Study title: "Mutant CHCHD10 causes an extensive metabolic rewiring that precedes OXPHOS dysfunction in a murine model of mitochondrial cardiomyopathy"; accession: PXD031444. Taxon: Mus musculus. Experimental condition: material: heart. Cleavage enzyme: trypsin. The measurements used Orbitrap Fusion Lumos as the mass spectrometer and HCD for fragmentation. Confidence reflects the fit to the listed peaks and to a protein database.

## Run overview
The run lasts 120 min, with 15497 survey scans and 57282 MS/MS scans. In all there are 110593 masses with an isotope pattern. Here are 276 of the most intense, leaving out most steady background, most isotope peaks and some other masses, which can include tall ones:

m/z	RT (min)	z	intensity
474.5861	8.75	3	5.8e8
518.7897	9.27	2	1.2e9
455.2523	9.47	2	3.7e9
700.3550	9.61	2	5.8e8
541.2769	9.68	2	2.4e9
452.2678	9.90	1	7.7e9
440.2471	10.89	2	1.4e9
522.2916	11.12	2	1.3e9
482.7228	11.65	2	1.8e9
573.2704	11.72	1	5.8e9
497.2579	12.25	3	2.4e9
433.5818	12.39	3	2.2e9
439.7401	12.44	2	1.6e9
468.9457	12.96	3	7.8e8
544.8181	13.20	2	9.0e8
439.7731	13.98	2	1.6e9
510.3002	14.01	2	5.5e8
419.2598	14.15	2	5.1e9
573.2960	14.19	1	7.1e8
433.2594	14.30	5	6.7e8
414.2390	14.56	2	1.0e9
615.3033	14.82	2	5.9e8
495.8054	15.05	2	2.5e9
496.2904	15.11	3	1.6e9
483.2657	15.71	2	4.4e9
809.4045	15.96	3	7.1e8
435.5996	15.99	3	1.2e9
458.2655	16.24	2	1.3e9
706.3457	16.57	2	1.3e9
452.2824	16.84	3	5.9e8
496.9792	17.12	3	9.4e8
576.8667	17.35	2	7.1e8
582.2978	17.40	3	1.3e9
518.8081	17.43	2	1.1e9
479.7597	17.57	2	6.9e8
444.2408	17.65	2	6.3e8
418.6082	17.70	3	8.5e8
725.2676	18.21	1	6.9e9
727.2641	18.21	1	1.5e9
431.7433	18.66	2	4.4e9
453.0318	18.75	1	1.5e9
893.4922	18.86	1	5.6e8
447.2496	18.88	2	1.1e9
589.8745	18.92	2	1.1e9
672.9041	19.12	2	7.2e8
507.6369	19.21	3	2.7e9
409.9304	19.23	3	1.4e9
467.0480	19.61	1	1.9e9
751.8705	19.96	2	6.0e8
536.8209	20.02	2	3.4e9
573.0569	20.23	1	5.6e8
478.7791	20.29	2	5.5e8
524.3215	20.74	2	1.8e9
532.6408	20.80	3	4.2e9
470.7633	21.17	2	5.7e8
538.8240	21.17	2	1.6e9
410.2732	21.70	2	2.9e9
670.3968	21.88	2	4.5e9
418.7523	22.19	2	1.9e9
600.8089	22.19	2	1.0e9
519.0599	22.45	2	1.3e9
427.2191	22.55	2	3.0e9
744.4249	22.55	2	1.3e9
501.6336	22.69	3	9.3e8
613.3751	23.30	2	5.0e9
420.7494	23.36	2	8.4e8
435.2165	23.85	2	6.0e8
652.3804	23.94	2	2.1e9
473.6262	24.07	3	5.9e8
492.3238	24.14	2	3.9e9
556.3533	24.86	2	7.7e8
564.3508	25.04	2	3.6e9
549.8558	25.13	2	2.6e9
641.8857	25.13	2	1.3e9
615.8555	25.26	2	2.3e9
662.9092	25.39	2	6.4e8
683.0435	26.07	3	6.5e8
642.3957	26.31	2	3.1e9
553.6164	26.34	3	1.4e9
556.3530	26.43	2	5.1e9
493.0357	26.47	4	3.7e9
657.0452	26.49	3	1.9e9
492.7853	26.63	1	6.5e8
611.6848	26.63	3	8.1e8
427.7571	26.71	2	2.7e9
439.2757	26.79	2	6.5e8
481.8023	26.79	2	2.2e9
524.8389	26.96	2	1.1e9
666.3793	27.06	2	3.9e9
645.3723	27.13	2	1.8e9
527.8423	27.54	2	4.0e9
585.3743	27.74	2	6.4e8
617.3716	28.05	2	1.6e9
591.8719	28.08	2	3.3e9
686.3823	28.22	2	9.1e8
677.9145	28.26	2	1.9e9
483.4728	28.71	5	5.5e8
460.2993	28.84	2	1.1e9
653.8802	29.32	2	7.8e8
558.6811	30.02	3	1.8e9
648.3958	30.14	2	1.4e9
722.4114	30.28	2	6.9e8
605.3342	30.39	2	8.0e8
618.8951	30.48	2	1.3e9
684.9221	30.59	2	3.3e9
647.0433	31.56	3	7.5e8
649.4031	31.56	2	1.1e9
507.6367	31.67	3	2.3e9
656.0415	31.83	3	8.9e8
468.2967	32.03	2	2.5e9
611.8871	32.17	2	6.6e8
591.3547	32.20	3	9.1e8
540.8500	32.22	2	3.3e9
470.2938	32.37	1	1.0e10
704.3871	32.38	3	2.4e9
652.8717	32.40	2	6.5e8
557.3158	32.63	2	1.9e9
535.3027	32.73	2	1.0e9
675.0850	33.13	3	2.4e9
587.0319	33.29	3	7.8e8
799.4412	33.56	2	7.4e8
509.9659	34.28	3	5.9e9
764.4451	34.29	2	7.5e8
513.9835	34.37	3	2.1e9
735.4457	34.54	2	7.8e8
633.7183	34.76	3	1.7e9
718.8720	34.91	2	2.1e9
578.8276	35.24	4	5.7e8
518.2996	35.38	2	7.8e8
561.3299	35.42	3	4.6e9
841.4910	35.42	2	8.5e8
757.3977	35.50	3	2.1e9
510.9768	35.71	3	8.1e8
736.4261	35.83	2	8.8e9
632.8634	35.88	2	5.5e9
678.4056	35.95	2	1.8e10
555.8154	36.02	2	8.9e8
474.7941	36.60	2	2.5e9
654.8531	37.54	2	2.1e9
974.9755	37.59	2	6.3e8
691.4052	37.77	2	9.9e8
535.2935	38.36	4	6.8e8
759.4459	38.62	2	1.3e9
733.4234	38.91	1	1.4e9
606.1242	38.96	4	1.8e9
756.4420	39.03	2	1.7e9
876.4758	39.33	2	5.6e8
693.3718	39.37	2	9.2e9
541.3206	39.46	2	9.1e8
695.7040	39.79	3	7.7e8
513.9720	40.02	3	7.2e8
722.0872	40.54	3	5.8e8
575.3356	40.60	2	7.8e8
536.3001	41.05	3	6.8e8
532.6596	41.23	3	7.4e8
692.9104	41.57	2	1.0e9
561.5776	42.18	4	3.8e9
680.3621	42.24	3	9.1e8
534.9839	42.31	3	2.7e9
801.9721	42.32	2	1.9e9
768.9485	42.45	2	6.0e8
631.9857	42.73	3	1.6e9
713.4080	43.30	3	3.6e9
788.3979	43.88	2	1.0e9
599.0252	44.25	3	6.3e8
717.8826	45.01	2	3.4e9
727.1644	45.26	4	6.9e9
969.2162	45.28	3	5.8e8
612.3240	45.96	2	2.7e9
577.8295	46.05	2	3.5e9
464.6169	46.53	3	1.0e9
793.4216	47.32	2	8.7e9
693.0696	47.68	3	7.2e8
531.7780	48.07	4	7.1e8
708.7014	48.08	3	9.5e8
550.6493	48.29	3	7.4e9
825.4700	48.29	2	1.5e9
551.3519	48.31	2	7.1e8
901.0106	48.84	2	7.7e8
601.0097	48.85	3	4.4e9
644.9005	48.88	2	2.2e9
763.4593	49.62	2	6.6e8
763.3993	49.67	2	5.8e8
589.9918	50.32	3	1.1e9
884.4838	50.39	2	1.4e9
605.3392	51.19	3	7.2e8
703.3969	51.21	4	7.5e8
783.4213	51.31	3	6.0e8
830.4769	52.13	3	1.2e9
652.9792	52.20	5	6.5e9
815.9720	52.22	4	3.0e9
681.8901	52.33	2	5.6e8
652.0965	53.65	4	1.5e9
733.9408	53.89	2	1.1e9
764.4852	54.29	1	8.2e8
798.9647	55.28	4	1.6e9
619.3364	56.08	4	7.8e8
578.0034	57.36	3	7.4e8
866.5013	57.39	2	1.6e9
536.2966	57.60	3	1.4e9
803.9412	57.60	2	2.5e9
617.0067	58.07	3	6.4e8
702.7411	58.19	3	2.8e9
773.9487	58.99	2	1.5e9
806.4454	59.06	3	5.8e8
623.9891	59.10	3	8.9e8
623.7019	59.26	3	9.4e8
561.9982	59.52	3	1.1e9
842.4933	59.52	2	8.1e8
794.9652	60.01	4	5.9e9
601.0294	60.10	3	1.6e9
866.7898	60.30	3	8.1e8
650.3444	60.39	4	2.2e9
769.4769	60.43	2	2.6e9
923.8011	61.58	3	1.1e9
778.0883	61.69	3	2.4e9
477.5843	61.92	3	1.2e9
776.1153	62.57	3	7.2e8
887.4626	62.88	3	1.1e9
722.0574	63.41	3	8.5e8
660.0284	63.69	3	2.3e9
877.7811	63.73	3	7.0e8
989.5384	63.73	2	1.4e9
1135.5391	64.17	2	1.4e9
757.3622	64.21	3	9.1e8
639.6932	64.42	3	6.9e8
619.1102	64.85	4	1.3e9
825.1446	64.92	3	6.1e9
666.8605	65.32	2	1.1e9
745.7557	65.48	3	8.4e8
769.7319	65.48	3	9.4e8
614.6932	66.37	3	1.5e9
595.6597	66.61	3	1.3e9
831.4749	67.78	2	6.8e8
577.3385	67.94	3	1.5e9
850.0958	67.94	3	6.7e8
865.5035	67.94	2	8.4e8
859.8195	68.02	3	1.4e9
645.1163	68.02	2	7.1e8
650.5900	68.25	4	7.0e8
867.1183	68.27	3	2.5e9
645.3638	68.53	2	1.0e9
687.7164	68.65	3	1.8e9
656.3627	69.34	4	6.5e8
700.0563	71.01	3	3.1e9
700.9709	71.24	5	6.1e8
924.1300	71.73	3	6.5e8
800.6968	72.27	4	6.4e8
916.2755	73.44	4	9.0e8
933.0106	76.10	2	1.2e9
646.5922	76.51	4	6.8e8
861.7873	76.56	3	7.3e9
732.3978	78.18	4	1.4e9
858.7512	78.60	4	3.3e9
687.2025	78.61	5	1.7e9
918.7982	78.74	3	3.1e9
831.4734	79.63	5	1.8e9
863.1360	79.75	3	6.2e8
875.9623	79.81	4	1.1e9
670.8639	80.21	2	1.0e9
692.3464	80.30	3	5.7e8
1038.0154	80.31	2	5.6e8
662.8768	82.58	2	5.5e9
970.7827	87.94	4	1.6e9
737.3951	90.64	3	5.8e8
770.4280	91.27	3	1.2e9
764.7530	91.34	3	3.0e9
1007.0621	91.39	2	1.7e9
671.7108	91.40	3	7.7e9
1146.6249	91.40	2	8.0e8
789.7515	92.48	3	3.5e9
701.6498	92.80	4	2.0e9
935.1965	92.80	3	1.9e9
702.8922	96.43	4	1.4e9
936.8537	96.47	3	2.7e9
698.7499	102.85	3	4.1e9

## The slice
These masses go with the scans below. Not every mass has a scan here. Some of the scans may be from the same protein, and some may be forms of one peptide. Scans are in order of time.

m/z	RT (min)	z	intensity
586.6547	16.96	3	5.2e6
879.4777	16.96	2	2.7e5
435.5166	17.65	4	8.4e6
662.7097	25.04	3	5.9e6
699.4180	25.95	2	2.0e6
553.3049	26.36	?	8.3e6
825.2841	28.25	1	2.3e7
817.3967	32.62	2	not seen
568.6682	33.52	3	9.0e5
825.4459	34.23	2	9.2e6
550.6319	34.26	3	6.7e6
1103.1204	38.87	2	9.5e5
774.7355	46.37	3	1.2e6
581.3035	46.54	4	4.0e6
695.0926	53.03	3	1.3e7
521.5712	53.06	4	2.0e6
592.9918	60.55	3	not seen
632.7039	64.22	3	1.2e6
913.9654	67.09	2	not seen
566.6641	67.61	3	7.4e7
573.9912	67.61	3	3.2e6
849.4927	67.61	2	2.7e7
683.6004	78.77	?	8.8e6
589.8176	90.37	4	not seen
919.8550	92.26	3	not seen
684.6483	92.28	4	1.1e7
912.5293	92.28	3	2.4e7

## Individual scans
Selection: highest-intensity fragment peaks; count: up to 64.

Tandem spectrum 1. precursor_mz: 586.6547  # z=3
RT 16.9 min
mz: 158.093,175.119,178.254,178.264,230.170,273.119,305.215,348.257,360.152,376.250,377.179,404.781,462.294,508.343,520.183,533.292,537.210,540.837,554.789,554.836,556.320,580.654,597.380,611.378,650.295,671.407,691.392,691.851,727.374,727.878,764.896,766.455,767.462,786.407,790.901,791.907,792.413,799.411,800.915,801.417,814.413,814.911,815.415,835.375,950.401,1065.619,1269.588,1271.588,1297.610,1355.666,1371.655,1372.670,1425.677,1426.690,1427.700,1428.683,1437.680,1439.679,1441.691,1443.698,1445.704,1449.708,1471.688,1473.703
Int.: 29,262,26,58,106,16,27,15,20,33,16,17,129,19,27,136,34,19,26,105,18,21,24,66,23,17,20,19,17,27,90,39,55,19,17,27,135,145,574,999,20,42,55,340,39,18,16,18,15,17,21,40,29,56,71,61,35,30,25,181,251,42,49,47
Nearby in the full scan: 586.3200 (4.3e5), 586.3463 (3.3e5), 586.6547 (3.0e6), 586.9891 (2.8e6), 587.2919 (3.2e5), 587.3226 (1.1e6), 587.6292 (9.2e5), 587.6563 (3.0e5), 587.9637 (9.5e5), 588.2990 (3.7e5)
Putative peptide: [TMTpro]-AK[TMTpro]DGQIC[Carbamidomethyl]SDR
Match probability: 0.99
Labelled peaks:
y7	835.375
y1	175.119
b3++	462.294
b5++	554.836
b6++	611.378
y8	950.401
y4	537.210
b1	376.250
y1-NH3	158.093
intact tag	305.215
y4-NH3	520.183
y5	650.295
p-H2O+++	580.654
b7++	691.392
y3-NH3	360.152
y9++	691.851
b2++	404.781
y3	377.179
y2-NH3	273.119
a1	348.257

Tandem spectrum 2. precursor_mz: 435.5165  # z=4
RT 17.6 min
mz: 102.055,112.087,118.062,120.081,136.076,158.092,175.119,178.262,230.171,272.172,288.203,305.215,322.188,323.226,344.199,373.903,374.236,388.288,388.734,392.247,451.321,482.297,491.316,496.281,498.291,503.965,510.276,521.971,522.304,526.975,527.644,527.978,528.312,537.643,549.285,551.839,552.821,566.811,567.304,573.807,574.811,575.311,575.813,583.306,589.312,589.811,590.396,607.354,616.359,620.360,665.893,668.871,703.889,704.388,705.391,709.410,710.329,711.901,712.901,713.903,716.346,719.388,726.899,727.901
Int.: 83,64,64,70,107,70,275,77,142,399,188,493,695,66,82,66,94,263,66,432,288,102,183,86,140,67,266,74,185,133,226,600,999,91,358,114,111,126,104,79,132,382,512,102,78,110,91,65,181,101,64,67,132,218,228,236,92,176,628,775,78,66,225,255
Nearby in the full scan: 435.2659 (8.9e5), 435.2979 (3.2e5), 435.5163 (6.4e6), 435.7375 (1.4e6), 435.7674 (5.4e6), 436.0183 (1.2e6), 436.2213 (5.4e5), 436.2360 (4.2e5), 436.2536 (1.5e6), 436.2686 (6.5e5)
Putative peptide: [TMTpro]-SVERENIRK[TMTpro]
Match probability: 0.99
Labelled peaks:
intact tag	305.215
b1	392.247
y1	451.321
b6++	510.276
b2	491.316
y7-NH3++	616.359
y6-NH3++	551.839
y5++	482.297
b3	620.360
y2-NH3	590.396
immonium E	102.055
b4++	388.734
y6+++	373.903
y8-NH3++	665.893
immonium R-NH3	112.087

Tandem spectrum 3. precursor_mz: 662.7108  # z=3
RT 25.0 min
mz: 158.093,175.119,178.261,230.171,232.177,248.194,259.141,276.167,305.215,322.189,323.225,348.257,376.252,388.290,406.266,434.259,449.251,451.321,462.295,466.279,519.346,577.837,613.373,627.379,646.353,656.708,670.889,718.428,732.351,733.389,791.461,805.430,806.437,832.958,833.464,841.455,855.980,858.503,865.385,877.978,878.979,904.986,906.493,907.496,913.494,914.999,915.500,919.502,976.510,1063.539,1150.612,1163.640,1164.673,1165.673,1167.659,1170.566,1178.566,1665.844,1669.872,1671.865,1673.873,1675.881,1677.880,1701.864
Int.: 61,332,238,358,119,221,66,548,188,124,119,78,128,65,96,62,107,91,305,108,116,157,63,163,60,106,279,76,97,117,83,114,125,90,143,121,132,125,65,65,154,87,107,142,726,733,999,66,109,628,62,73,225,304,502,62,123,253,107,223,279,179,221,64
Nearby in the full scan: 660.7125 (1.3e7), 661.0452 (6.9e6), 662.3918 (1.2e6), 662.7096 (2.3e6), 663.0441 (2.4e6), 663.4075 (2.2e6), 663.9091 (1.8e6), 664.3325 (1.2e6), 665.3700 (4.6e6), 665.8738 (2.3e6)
Putative peptide: [TMTpro]-AK[TMTpro]DSGSVSLQETR
Match probability: 0.99
Labelled peaks:
y10	1063.539
y2	276.167
y1	175.119
b3++	462.295
b8++	670.889
intact tag	305.215
b7++	627.379
b6++	577.837
b11++	855.980
b1	376.252
y11	1178.566
y6	733.389
y9	976.510
p-H2O+++	656.708
b10++	791.461
a1	348.257
b9-H2O++	718.428
y2-NH3	259.141
y1-NH3	158.093
y5	646.353

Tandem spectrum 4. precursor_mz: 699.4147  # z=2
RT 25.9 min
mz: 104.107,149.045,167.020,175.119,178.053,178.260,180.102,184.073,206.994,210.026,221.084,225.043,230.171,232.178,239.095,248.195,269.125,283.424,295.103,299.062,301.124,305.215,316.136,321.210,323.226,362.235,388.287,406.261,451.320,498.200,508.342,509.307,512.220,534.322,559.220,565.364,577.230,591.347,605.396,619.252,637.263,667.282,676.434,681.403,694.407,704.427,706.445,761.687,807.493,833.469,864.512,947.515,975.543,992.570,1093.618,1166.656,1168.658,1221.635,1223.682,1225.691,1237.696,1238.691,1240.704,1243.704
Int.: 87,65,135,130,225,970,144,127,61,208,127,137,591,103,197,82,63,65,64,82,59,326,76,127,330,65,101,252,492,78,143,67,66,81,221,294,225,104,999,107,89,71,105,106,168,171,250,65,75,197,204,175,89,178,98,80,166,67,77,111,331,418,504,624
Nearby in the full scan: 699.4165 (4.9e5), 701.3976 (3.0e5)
Putative peptide: [TMTpro]-TQGLENK[TMTpro]
Match probability: 0.99
Labelled peaks:
y1	451.320
intact tag	305.215
y2	565.364
b1	406.261
y5	864.512
b5	833.469
y6	992.570
b6	947.515
b4	704.427
y3	694.407
a4	676.434
b3	591.347
y6-NH3	975.543
b2	534.322
y4	807.493

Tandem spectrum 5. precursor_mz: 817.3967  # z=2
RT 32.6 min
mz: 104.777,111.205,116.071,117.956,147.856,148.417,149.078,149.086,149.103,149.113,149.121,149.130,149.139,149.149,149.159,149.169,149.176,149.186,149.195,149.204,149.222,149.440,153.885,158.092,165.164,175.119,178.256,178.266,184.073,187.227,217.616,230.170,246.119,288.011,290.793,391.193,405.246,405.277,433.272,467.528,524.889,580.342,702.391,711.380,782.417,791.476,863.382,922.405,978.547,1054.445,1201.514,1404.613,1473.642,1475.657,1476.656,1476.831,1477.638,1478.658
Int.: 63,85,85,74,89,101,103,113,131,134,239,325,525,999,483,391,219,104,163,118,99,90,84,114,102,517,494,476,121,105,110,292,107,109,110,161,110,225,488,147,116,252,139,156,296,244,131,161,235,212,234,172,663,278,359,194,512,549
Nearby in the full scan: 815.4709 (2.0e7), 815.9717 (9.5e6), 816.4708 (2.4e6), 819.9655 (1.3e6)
Putative peptide: [TMTpro]-QFMAC[Carbamidomethyl]TQASER via the M+1 peak
Match probability: 0.99
Labelled peaks:
y1	175.119
b1	433.272
b4	782.417
b2	580.342
a1	405.277
y8	922.405
y3	391.193
b3	711.380
y1-NH3	158.092

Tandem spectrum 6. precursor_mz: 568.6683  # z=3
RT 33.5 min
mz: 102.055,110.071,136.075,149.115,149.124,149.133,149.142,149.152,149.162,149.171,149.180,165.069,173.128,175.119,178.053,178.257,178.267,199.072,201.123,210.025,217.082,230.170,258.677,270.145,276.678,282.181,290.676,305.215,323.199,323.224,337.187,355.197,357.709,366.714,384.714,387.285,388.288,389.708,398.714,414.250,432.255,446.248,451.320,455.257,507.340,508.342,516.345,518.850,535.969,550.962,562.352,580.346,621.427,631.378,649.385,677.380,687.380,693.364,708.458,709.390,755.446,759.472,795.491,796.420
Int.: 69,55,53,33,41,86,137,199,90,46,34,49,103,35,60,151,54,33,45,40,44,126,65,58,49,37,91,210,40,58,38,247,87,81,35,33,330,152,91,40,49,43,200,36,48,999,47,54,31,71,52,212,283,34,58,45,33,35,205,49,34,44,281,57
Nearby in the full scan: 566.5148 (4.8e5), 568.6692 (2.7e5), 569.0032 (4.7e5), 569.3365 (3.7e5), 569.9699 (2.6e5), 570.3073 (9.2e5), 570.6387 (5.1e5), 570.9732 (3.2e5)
Putative peptide: M[Oxidation]K[TMTpro]ESLSSIGK[TMTpro]
Match probability: 0.99
Labelled peaks:
y2	508.342
y3	621.427
y5	795.491
b3++	355.197
b2	580.346
intact tag	305.215
y4	708.458
y1	451.320
b4-H2O++	389.708
SL-CO internal	173.128
b2++	290.676
b4++	398.714
immonium E	102.055
K[TMTpro]ES internal	649.385
b4	796.420
K[TMTpro]E internal	562.352
b3	709.390
b2-CH4SO	516.345
SL internal	201.123
ES internal	217.082
b5-H2O++	446.248
b5++	455.257
K[TMTpro]ES-H2O internal	631.378
ES-H2O internal	199.072

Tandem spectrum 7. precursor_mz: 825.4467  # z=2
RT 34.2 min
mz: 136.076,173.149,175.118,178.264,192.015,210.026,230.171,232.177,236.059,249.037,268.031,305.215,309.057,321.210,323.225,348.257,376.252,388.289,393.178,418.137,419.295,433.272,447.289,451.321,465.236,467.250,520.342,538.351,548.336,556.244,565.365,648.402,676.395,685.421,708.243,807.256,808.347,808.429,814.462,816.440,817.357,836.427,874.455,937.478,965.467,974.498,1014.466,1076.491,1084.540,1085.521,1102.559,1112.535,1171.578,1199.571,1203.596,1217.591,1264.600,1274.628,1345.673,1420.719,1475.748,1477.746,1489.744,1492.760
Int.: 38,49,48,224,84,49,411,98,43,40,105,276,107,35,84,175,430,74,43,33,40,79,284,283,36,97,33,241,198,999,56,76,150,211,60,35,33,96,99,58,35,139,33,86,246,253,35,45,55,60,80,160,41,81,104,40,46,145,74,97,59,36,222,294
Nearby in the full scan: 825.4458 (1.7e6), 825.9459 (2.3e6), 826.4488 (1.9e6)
Putative peptide: [TMTpro]-AATQC[Carbamidomethyl]EFSK[TMTpro]
Match probability: 0.99
Labelled peaks:
b1	376.252
b2	447.289
y1	451.321
intact tag	305.215
y5	974.498
b6	965.467
y2	538.351
y3	685.421
b3	548.336
a1	348.257
b7	1112.535
b4	676.395
y8	1274.628
b5	836.427
y7	1203.596
y4	814.462
a5	808.429
a6	937.478
b8	1199.571
y6	1102.559
a4	648.402
y6-NH3	1085.521
p-H2O++	816.440
y6-H2O	1084.540
a8	1171.578
a2	419.295
QC[Carbamidomethyl]E internal	418.137
a3	520.342

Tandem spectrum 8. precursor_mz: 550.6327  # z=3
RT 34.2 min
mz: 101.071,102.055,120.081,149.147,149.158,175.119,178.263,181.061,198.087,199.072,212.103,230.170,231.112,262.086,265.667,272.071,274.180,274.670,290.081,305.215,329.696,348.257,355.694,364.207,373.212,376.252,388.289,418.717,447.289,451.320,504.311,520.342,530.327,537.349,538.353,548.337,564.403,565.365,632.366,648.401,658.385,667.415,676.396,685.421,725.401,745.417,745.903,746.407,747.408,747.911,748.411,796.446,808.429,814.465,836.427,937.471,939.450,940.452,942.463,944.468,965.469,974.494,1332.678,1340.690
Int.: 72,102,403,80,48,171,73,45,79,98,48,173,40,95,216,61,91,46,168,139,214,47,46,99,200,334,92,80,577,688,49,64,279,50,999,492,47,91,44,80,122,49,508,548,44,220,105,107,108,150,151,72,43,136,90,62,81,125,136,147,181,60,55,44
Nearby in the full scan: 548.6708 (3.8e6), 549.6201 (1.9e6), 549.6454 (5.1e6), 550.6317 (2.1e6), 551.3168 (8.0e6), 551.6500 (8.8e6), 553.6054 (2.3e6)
Same neutral mass as scan 7, in a different charge state and at about the same time. Shared peaks include scan 7's b4, b5, b6, y1, y2, y3, y4 and y5.
Putative peptide: [TMTpro]-AATQC[Carbamidomethyl]EFSK[TMTpro]
Match probability: 0.99
Labelled peaks:
y2	538.353
y1	451.320
b2	447.289
y3	685.421
b4	676.396
b3	548.337
immonium F	120.081
b1	376.252
b3-H2O	530.327
b6	965.469
C[Carbamidomethyl]E internal	290.081
intact tag	305.215
y4	814.465
b4-H2O	658.385
immonium E	102.055
C[Carbamidomethyl]E-CO internal	262.086
b5	836.427
a4	648.401
immonium Q	101.071
y4-H2O	796.446
a3	520.342
a6	937.471
C[Carbamidomethyl]E-H2O internal	272.071
y5	974.494
y3-H2O	667.415
a1	348.257
a5	808.429

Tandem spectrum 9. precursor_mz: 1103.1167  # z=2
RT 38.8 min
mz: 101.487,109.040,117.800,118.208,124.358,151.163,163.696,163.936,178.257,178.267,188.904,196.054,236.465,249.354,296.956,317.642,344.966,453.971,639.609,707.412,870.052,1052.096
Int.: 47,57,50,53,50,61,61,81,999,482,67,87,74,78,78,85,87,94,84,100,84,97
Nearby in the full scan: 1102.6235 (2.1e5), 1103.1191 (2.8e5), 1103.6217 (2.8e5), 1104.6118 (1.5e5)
Putative peptide: not identified

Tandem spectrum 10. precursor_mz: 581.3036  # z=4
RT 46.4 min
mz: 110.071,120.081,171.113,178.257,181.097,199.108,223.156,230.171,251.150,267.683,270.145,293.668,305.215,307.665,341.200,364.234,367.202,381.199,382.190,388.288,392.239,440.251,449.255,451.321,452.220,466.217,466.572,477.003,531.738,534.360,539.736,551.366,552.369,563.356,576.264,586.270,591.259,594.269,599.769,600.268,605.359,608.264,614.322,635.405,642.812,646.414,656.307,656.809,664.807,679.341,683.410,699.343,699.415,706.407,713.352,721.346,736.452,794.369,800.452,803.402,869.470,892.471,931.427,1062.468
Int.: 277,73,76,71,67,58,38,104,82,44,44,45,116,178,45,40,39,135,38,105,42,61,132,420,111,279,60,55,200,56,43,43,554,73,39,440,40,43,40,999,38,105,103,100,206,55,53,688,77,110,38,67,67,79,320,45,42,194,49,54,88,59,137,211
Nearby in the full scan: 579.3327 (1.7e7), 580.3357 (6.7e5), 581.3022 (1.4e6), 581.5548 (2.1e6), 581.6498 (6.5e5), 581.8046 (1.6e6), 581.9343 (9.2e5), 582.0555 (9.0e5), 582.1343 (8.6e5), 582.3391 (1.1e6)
Putative peptide: [TMTpro]-C[Carbamidomethyl]VDDHMHLIPTM[Oxidation]TK[TMTpro]
Match probability: 0.99
Labelled peaks:
b7++	600.268
b8++	656.809
y2	552.369
y1	451.321
b9++	713.352
b5++	466.217
immonium H	110.071
b6	1062.468
b6++	531.738
b4	794.369
b5	931.427
y5++	449.255
intact tag	305.215
b3	679.341
y3-CH4SO	635.405
HL internal	251.150
PT-CO internal	171.113
PT-H2O internal	181.097
y5-H2O++	440.251
PT internal	199.108
y2-H2O	534.360
b11-H2O++	803.402
y4	800.452
y3-H2O++	341.200
y2-H2O++	267.683
y4-CH4SO	736.452
HLI internal	364.234
b7-H2O++	591.259
HL-CO internal	223.156
MHL internal	382.190

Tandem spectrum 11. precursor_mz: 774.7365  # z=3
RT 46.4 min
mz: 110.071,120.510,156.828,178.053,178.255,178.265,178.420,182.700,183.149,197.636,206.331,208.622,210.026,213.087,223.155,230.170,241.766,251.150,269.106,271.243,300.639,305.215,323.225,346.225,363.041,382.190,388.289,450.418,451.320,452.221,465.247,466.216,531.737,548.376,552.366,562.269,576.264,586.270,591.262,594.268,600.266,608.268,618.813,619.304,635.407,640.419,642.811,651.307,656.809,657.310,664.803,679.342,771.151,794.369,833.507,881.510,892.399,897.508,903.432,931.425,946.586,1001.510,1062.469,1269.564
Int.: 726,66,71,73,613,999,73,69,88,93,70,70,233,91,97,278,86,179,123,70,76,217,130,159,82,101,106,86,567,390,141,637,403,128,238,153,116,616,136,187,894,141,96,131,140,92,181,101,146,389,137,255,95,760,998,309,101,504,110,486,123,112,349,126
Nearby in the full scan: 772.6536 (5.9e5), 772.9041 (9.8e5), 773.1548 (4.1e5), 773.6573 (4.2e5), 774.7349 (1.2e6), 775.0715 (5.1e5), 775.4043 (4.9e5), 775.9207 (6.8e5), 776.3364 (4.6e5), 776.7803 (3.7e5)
The same neutral mass as scan 10, in a different charge state and at about the same time. The peaks in common include scan 10's b5, b5++, b6, b6++, b7++, b8++, y1 and y2.
Putative peptide: [TMTpro]-C[Carbamidomethyl]VDDHMHLIPTM[Oxidation]TK[TMTpro]
Match probability: 0.99
Labelled peaks:
y5-CH4SO	833.507
b7++	600.266
b4	794.369
immonium H	110.071
b5++	466.216
y1	451.320
y5	897.508
b5	931.425
b6++	531.737
b6	1062.469
b3	679.342
y2	552.366
intact tag	305.215
b8++	656.809
b1	465.247
y3-CH4SO	635.407
b7-H2O++	591.262
y6-CH4SO	946.586
a5	903.432
MHL internal	382.190

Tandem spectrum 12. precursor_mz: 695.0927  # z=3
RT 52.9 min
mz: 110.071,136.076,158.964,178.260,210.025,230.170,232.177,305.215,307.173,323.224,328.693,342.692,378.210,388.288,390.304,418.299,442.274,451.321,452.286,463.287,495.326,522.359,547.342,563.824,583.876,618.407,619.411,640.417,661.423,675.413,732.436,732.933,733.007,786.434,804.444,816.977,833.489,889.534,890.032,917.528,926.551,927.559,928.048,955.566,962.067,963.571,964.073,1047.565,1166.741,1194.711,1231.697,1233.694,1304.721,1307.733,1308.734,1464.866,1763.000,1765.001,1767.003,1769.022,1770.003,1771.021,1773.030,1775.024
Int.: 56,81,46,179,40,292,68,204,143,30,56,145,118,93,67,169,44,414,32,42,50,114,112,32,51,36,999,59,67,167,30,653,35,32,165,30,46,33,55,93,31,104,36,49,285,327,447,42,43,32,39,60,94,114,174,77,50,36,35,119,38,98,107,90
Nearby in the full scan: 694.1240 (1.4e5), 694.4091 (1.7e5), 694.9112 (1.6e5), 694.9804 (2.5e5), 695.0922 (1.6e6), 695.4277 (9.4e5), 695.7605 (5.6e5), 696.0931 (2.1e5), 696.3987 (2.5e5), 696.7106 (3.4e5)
Putative peptide: [TMTpro]-LEQELK[TMTpro]DPAK[TMTpro]
Match probability: 0.99
Labelled peaks:
y3	619.411
b7++	732.933
y1	451.321
intact tag	305.215
b1	418.299
b4	804.444
y2	522.359
b2	547.342
b5	917.528
b7	1464.866
LK[TMTpro]D internal	661.423
a1	390.304
y6++	640.417
y5++	583.876
y9++	833.489
y5	1166.741
a5	889.534
b4-H2O	786.434
b9++	816.977

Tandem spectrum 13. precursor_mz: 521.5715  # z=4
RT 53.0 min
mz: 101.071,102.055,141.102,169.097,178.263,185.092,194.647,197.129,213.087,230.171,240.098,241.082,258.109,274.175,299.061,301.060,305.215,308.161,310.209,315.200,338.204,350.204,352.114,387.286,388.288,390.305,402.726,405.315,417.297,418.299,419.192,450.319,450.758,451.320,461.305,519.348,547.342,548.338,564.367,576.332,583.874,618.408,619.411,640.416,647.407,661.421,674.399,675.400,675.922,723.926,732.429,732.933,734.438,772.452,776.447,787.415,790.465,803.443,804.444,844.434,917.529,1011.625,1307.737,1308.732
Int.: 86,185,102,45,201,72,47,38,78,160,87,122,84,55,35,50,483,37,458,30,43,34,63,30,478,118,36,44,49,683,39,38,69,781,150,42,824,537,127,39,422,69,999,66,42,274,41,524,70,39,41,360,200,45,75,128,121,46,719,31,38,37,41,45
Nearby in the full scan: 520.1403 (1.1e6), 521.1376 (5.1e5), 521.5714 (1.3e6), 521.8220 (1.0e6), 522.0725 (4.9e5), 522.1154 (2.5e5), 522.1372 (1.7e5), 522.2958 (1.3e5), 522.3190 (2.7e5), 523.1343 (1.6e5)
Same neutral mass as scan 12, in a different charge state and at about the same time. Recurring here: scan 12's b2, b4, b5, b7++, y1, y3, y5++ and y6++.
Putative peptide: [TMTpro]-LEQELK[TMTpro]DPAK[TMTpro]
Match probability: 0.99
Labelled peaks:
y3	619.411
b2	547.342
y1	451.320
b4	804.444
b1	418.299
K[TMTpro]D internal	548.338
b3	675.400
intact tag	305.215
y3++	310.209
y5++	583.874
b7++	732.933
LK[TMTpro]D internal	661.421
y4	734.438
immonium E	102.055
b4-NH3	787.415
ELK[TMTpro]D internal	790.465
a1	390.305
PA-CO internal	141.102
EQ-H2O internal	240.098
immonium Q	101.071
EQ internal	258.109
DP internal	213.087
a4	776.447
DP-CO internal	185.092
y6++	640.416
PA internal	169.097
b8-H2O++	772.452
a2	519.348
a3	647.407
b7-H2O++	723.926
b5	917.529

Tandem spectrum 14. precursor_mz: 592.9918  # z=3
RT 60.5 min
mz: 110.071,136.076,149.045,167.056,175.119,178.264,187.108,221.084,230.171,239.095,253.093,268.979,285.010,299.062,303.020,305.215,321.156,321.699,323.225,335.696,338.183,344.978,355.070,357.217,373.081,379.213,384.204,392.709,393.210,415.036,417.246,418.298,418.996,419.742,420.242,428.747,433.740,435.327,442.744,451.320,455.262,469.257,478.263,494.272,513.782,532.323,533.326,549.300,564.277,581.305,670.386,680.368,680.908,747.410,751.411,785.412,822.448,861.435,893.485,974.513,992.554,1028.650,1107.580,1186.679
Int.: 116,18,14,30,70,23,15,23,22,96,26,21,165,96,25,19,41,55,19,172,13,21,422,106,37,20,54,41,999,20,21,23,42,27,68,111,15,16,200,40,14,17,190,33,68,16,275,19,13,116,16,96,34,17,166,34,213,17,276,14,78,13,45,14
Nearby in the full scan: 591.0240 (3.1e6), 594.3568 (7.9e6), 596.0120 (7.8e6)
Putative peptide: [TMTpro]-LDHDVAAAVSGVYR
Match probability: 0.99
Labelled peaks:
b4++	393.210
y9	893.485
b2	533.326
y8	822.448
b5++	442.744
b6++	478.263
b3++	335.696
y7	751.411
y5	581.305
immonium H	110.071
y6	680.368
y10	992.554
y1	175.119
b7++	513.782
b4-H2O++	384.204
y11	1107.580
y2-NH3	321.156
b4	785.412
y4	494.272
DH internal	253.093
b1	418.298
b8++	549.300
intact tag	305.215
immonium Y	136.076
b6-H2O++	469.257
b3	670.386
b5-H2O++	433.740
VS internal	187.108
y2	338.183
y5-NH3	564.277

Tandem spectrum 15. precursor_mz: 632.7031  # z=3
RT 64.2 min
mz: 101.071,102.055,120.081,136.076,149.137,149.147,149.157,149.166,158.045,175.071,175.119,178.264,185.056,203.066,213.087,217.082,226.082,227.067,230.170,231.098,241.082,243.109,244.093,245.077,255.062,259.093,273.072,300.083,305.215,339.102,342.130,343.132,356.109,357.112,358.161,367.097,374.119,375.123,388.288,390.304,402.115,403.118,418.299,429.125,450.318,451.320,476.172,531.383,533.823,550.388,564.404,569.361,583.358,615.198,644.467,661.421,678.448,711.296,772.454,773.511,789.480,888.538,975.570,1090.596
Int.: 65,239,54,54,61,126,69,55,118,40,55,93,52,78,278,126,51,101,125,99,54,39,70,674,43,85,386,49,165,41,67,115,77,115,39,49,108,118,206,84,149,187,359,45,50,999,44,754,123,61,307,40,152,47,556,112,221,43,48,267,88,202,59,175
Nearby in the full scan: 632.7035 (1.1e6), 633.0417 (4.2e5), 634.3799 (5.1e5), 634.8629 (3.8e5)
Putative peptide: [TMTpro]-ILIEDSDQNLK[TMTpro]
Match probability: 0.99
Labelled peaks:
y1	451.320
b2	531.383
ED internal	245.077
b3	644.467
b1	418.299
y2	564.404
b4	773.511
immonium E	102.055
y3	678.448
b5	888.538
b7	1090.596
intact tag	305.215
ED-CO internal	217.082
y3-NH3	661.421
ED-H2O internal	227.067
y4-NH3	789.480
a1	390.304
DS internal	203.066
DQ internal	244.093
immonium Q	101.071
b6	975.570
DS-H2O internal	185.056
DS-CO internal	175.071
IED internal	358.161
QN internal	243.109

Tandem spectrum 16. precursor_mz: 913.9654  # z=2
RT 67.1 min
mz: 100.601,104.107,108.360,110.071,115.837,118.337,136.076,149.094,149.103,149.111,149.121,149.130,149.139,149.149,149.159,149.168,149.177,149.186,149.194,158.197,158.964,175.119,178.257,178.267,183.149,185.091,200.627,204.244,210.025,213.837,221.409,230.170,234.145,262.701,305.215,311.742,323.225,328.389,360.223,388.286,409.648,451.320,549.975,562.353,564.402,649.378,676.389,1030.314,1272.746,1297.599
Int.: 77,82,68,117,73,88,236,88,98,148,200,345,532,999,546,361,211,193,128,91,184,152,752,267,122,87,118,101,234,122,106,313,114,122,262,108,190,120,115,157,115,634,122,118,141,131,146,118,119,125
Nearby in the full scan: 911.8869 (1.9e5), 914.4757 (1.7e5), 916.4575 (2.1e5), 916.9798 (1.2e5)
Putative peptide: not identified

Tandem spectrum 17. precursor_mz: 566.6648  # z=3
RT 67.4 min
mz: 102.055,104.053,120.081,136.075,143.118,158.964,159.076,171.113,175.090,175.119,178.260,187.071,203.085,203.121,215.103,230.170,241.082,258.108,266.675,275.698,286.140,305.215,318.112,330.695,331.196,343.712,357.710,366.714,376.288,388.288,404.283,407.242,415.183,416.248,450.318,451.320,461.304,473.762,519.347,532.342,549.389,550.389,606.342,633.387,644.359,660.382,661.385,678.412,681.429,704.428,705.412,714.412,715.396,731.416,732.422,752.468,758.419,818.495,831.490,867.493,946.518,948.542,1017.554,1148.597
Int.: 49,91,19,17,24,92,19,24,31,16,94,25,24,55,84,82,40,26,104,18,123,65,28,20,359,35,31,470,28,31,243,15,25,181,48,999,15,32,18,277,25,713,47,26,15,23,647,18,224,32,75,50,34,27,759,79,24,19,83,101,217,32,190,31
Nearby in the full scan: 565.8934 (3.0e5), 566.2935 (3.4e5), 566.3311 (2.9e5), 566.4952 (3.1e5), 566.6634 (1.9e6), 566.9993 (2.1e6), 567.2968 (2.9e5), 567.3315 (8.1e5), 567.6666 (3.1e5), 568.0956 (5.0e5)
Putative peptide: [TMTpro]-VQEAVDAMVK[TMTpro]
Match probability: 0.99
Labelled peaks:
y1	451.320
b4	732.422
y2	550.389
b3	661.385
b2	532.342
b1	404.283
y3	681.429
b6	946.518
b7	1017.554
AVD internal	286.140
y5	867.493
immonium M	104.053
VD internal	215.103
b5	831.490
y4	752.468
intact tag	305.215
b4-H2O	714.412
immonium E	102.055
b4-NH3	715.396
a4	704.428
AM-CO internal	175.090
b8	1148.597
DAM internal	318.112
a1	376.288
QE internal	258.108
a3	633.387
DA internal	187.071
EAVD internal	415.183
AV-CO internal	143.118
AM internal	203.085
AV internal	171.113
DA-CO internal	159.076
y2++	275.698
b3-NH3	644.359

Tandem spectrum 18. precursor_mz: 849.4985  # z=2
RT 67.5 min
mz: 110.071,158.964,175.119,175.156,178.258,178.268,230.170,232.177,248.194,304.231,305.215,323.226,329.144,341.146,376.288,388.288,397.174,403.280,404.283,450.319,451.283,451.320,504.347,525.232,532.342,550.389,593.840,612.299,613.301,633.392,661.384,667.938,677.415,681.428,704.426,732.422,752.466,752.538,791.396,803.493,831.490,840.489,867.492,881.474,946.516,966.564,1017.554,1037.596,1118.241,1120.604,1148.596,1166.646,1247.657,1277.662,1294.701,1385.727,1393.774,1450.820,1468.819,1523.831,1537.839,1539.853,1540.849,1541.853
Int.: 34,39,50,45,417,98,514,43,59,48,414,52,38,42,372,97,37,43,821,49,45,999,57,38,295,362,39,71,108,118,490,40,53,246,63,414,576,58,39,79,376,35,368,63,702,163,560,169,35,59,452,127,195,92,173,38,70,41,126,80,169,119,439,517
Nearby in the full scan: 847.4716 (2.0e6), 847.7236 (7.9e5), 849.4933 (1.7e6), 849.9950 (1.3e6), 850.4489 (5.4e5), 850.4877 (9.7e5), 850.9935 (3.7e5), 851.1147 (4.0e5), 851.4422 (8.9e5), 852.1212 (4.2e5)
Same neutral mass as scan 17, at another charge and at about the same time. Recurring here: that scan's b6, b7, b8, y1, y2, y3, y4 and y5.
Putative peptide: [TMTpro]-VQEAVDAMVK[TMTpro]
Match probability: 0.90
Labelled peaks:
y1	451.320
b1	404.283
b6	946.516
y4	752.466
b7	1017.554
b3	661.384
b8	1148.596
b4	732.422
intact tag	305.215
b5	831.490
a1	376.288
y5	867.492
y2	550.389
b2	532.342
y3	681.428
b9	1247.657
y9	1294.701
y7	1037.596
y6	966.564
y8	1166.646
a3	633.392
y9-NH3	1277.662
a5	803.493
a4	704.426
a8	1120.604
a2	504.347
QEA internal	329.144
p-H2O++	840.489

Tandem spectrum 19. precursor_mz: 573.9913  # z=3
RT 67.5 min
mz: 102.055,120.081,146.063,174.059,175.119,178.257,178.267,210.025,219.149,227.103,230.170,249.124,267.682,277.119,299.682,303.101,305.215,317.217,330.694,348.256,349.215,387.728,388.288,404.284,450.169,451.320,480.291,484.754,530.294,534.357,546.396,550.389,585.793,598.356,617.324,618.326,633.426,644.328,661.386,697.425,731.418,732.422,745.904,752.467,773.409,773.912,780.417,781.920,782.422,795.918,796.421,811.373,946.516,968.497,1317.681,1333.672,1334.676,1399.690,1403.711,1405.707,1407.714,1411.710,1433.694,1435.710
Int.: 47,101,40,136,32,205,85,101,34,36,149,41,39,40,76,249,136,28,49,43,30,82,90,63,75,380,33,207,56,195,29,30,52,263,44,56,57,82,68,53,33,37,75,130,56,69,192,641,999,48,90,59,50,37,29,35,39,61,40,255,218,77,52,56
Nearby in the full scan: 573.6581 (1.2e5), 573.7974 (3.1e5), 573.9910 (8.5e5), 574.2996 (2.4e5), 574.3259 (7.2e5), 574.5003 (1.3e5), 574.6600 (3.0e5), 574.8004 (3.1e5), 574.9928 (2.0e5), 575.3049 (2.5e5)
Putative peptide: [TMTpro]-VQEAVDAMVK[TMTpro] + a sodium ion in place of a proton (+21.982 Da) (site open)
Match probability: 0.40
Labelled peaks:
y1	451.320
intact tag	305.215
y4	752.467
b3	661.386
b1	404.284
y7++	530.294
immonium E	102.055
b4	732.422
b6	968.497
y2	550.389

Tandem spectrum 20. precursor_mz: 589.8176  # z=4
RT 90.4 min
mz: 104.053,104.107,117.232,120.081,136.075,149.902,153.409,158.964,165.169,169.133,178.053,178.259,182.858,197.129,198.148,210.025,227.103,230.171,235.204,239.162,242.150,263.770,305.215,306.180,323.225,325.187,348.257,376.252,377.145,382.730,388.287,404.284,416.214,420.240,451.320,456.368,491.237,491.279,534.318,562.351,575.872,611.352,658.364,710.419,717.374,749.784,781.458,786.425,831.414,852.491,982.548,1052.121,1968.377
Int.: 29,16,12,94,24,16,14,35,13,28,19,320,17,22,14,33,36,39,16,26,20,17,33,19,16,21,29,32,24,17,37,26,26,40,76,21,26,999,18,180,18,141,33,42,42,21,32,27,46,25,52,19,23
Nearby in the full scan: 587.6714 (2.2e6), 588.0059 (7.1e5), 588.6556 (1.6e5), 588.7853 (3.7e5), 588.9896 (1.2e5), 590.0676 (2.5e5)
Putative peptide: [TMTpro]-DAPEGGFDAVLQAAVC[Carbamidomethyl]K[TMTpro]
Match probability: 0.99
Labelled peaks:
b2	491.279
y2	611.352
immonium F	120.081
y1	451.320
b6	831.414
b4	717.374
y3	710.419
b1	420.240
PE internal	227.103
intact tag	305.215
y4	781.458
y5	852.491
GGFD internal	377.145
LQ internal	242.150
y2++	306.180

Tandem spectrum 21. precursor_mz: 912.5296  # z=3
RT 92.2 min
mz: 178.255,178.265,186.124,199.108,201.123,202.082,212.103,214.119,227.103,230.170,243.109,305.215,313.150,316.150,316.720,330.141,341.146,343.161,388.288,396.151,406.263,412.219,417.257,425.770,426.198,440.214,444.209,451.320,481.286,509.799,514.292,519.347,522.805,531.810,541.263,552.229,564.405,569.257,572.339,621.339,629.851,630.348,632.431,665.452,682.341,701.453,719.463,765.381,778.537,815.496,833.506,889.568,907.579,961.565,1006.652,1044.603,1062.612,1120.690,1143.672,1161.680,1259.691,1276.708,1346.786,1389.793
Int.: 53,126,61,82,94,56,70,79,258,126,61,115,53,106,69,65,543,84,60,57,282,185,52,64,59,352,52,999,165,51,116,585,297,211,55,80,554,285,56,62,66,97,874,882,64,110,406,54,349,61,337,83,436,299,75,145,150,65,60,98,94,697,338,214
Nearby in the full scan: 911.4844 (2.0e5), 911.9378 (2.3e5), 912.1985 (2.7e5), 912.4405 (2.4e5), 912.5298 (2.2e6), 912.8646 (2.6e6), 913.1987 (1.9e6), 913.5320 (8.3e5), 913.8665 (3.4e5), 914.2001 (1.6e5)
Putative peptide: [TMTpro]-TILSNQTVDIPENVEITLK[TMTpro]
Match probability: 0.99
Labelled peaks:
y1	451.320
y3	665.452
b3	632.431
b9	1276.708
b2	519.347
y2	564.405
PEN internal	341.146
y5	907.579
b4	719.463
PENV internal	440.214
y4	778.537
y9	1346.786
b5	833.506
b6	961.565
PENVE internal	569.257
b1	406.263
PE internal	227.103
b10	1389.793
b7	1062.612
b7-H2O	1044.603
intact tag	305.215
b4-H2O	701.453
TVD internal	316.150
b8	1161.680
b9-NH3	1259.691
LS internal	201.123
ENV internal	343.161
y5-H2O	889.568
PE-CO internal	199.108
NV internal	214.119
y6	1006.652
SNQ internal	330.141
y7	1120.690
PENVEI internal	682.341
NV-CO internal	186.124
NQ internal	243.109
b5-H2O	815.496
b8-H2O	1143.672
SN internal	202.082
QTVD internal	444.209

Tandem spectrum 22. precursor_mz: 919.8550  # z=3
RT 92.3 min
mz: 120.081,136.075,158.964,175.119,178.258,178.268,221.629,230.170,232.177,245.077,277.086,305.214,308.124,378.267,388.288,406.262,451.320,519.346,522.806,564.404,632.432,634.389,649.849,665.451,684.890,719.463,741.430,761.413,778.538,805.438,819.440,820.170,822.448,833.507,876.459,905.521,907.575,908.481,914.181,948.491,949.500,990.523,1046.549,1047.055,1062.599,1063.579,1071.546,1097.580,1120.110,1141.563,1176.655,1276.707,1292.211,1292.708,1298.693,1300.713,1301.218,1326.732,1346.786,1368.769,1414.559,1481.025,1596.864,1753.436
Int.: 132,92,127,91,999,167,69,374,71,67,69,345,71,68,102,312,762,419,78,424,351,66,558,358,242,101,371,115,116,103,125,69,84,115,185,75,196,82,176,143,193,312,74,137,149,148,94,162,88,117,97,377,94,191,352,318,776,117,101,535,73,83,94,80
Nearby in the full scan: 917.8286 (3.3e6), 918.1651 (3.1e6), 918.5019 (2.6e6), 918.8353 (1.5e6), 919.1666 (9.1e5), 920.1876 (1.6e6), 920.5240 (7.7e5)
Against scan 21, the neutral mass is about 21.98 Da heavier. Shared peaks include scan 21's b4, b5, b9, y1, y2, y3, y4 and y5. Shifted by that mass: that scan's y9 to 1368.769.
Putative peptide: [TMTpro]-TILSNQTVDIPENVEITLK[TMTpro] with a sodium ion in place of a proton (+21.982 Da) (unlocalised)
Match probability: 0.90
Labelled peaks:
y1	451.320
y9	1368.769
y2	564.404
b2	519.346
b9	1276.707
y10++	741.430
y3	665.451
b3	632.432
intact tag	305.214
b1	406.262
y9++	684.890
y5	907.575
p-NH3+++	914.181
y16++	1063.579
y4	778.538
b5	833.507
b4	719.463
y18++	1176.655
y11	1596.864
y17++	1120.110
a1	378.267

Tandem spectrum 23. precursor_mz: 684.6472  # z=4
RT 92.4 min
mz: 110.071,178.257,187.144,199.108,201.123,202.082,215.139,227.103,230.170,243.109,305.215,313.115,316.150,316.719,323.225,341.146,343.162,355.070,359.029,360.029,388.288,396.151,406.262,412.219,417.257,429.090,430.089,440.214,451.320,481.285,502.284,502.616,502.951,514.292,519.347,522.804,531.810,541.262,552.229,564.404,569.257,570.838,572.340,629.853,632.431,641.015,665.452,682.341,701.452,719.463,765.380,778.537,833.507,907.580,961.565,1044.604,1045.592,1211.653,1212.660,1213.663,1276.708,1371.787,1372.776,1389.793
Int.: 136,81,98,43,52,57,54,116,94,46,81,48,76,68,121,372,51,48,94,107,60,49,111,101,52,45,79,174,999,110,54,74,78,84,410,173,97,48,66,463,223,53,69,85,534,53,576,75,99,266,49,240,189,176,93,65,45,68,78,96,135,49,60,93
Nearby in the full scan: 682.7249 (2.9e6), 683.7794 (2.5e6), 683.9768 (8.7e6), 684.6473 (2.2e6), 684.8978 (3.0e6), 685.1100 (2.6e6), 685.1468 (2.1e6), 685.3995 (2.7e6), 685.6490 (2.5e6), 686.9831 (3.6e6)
Same neutral mass as scan 21, at another charge and at about the same time. The peaks in common include that scan's b6, b9, b10, y1, y2, y3, y4 and y5.
Putative peptide: [TMTpro]-TILSNQTVDIPENVEITLK[TMTpro]
Match probability: 0.99
Labelled peaks:
y1	451.320
y3	665.452
b3	632.431
y2	564.404
b2	519.347
PEN internal	341.146
b4	719.463
y4	778.537
PENVE internal	569.257
b5	833.507
y5	907.580
PENV internal	440.214
b9	1276.708
PE internal	227.103
b1	406.262
b4-H2O	701.452
IT-CO internal	187.144
b6	961.565
b10	1389.793
intact tag	305.215
TVD internal	316.150
PENVEI internal	682.341
b7-H2O	1044.604
b10-NH3	1372.776
SN internal	202.082
IT internal	215.139
LS internal	201.123
ENV internal	343.162
b10-H2O	1371.787
NQ internal	243.109
b7-NH3	1045.592
PE-CO internal	199.108

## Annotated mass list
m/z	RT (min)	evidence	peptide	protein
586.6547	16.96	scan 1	[TMTpro]-AK[TMTpro]DGQIC[Carbamidomethyl]SDR	Itgb5
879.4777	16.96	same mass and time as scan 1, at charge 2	[TMTpro]-AK[TMTpro]DGQIC[Carbamidomethyl]SDR	Itgb5
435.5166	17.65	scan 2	[TMTpro]-SVERENIRK[TMTpro]	Fam136a
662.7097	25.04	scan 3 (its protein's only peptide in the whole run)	[TMTpro]-AK[TMTpro]DSGSVSLQETR	Slk (rests on one peptide)
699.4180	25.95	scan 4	[TMTpro]-TQGLENK[TMTpro]	Adprhl1
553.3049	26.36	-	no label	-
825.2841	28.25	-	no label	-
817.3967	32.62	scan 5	[TMTpro]-QFMAC[Carbamidomethyl]TQASER via the M+1 peak	Dcun1d2
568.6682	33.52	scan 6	M[Oxidation]K[TMTpro]ESLSSIGK[TMTpro]	Fam136a
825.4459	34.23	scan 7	[TMTpro]-AATQC[Carbamidomethyl]EFSK[TMTpro]	Dcun1d2 (or a close relative)
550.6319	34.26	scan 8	[TMTpro]-AATQC[Carbamidomethyl]EFSK[TMTpro]	Dcun1d2 (or a close relative)
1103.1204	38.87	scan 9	no label	-
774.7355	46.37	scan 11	[TMTpro]-C[Carbamidomethyl]VDDHMHLIPTM[Oxidation]TK[TMTpro]	Fam136a
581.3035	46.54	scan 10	[TMTpro]-C[Carbamidomethyl]VDDHMHLIPTM[Oxidation]TK[TMTpro]	Fam136a
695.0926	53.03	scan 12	[TMTpro]-LEQELK[TMTpro]DPAK[TMTpro]	Dcun1d2
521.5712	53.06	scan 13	[TMTpro]-LEQELK[TMTpro]DPAK[TMTpro]	Dcun1d2
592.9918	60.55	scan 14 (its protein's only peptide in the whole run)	[TMTpro]-LDHDVAAAVSGVYR	Bloc1s3 (rests on one peptide)
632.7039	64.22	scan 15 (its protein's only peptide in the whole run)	[TMTpro]-ILIEDSDQNLK[TMTpro]	Ap3d1 (rests on one peptide)
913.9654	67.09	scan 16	no label	-
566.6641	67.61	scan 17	[TMTpro]-VQEAVDAMVK[TMTpro]	Fam136a
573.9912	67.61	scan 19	[TMTpro]-VQEAVDAMVK[TMTpro] with a sodium ion in place of a proton (+21.982 Da) (unlocalised) (only a guess)	Fam136a, if the peptide is right
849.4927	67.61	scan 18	[TMTpro]-VQEAVDAMVK[TMTpro]	Fam136a
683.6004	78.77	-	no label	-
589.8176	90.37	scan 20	[TMTpro]-DAPEGGFDAVLQAAVC[Carbamidomethyl]K[TMTpro]	Itgb5
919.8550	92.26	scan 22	[TMTpro]-TILSNQTVDIPENVEITLK[TMTpro] with a sodium ion in place of a proton (+21.982 Da); the site is not settled	Rpl9
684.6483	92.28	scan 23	[TMTpro]-TILSNQTVDIPENVEITLK[TMTpro]	Rpl9
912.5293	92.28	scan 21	[TMTpro]-TILSNQTVDIPENVEITLK[TMTpro]	Rpl9

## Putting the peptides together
- Scans 1 and 20: 2 peptides of Integrin beta-5 (Itgb5, O70309). These scans cover residues 244-260 and 596-605 of its 798 residues.
- Scans 2, 6, 10, 11, 17 and 18: 4 peptides of Protein FAM136A (Fam136a, Q9CR98). These scans cover residues 9-27, 114-127 and 129-138 of its 138 residues. Scan 19 may belong here too.
- Scans 5, 7, 8, 12 and 13: 3 peptides of DCN1-like protein 2 (Dcun1d2, Q8BZJ7). These scans cover residues 14-24, 111-119 and 144-153 of its 259 residues. 1 of the peptides could also come from a close relative.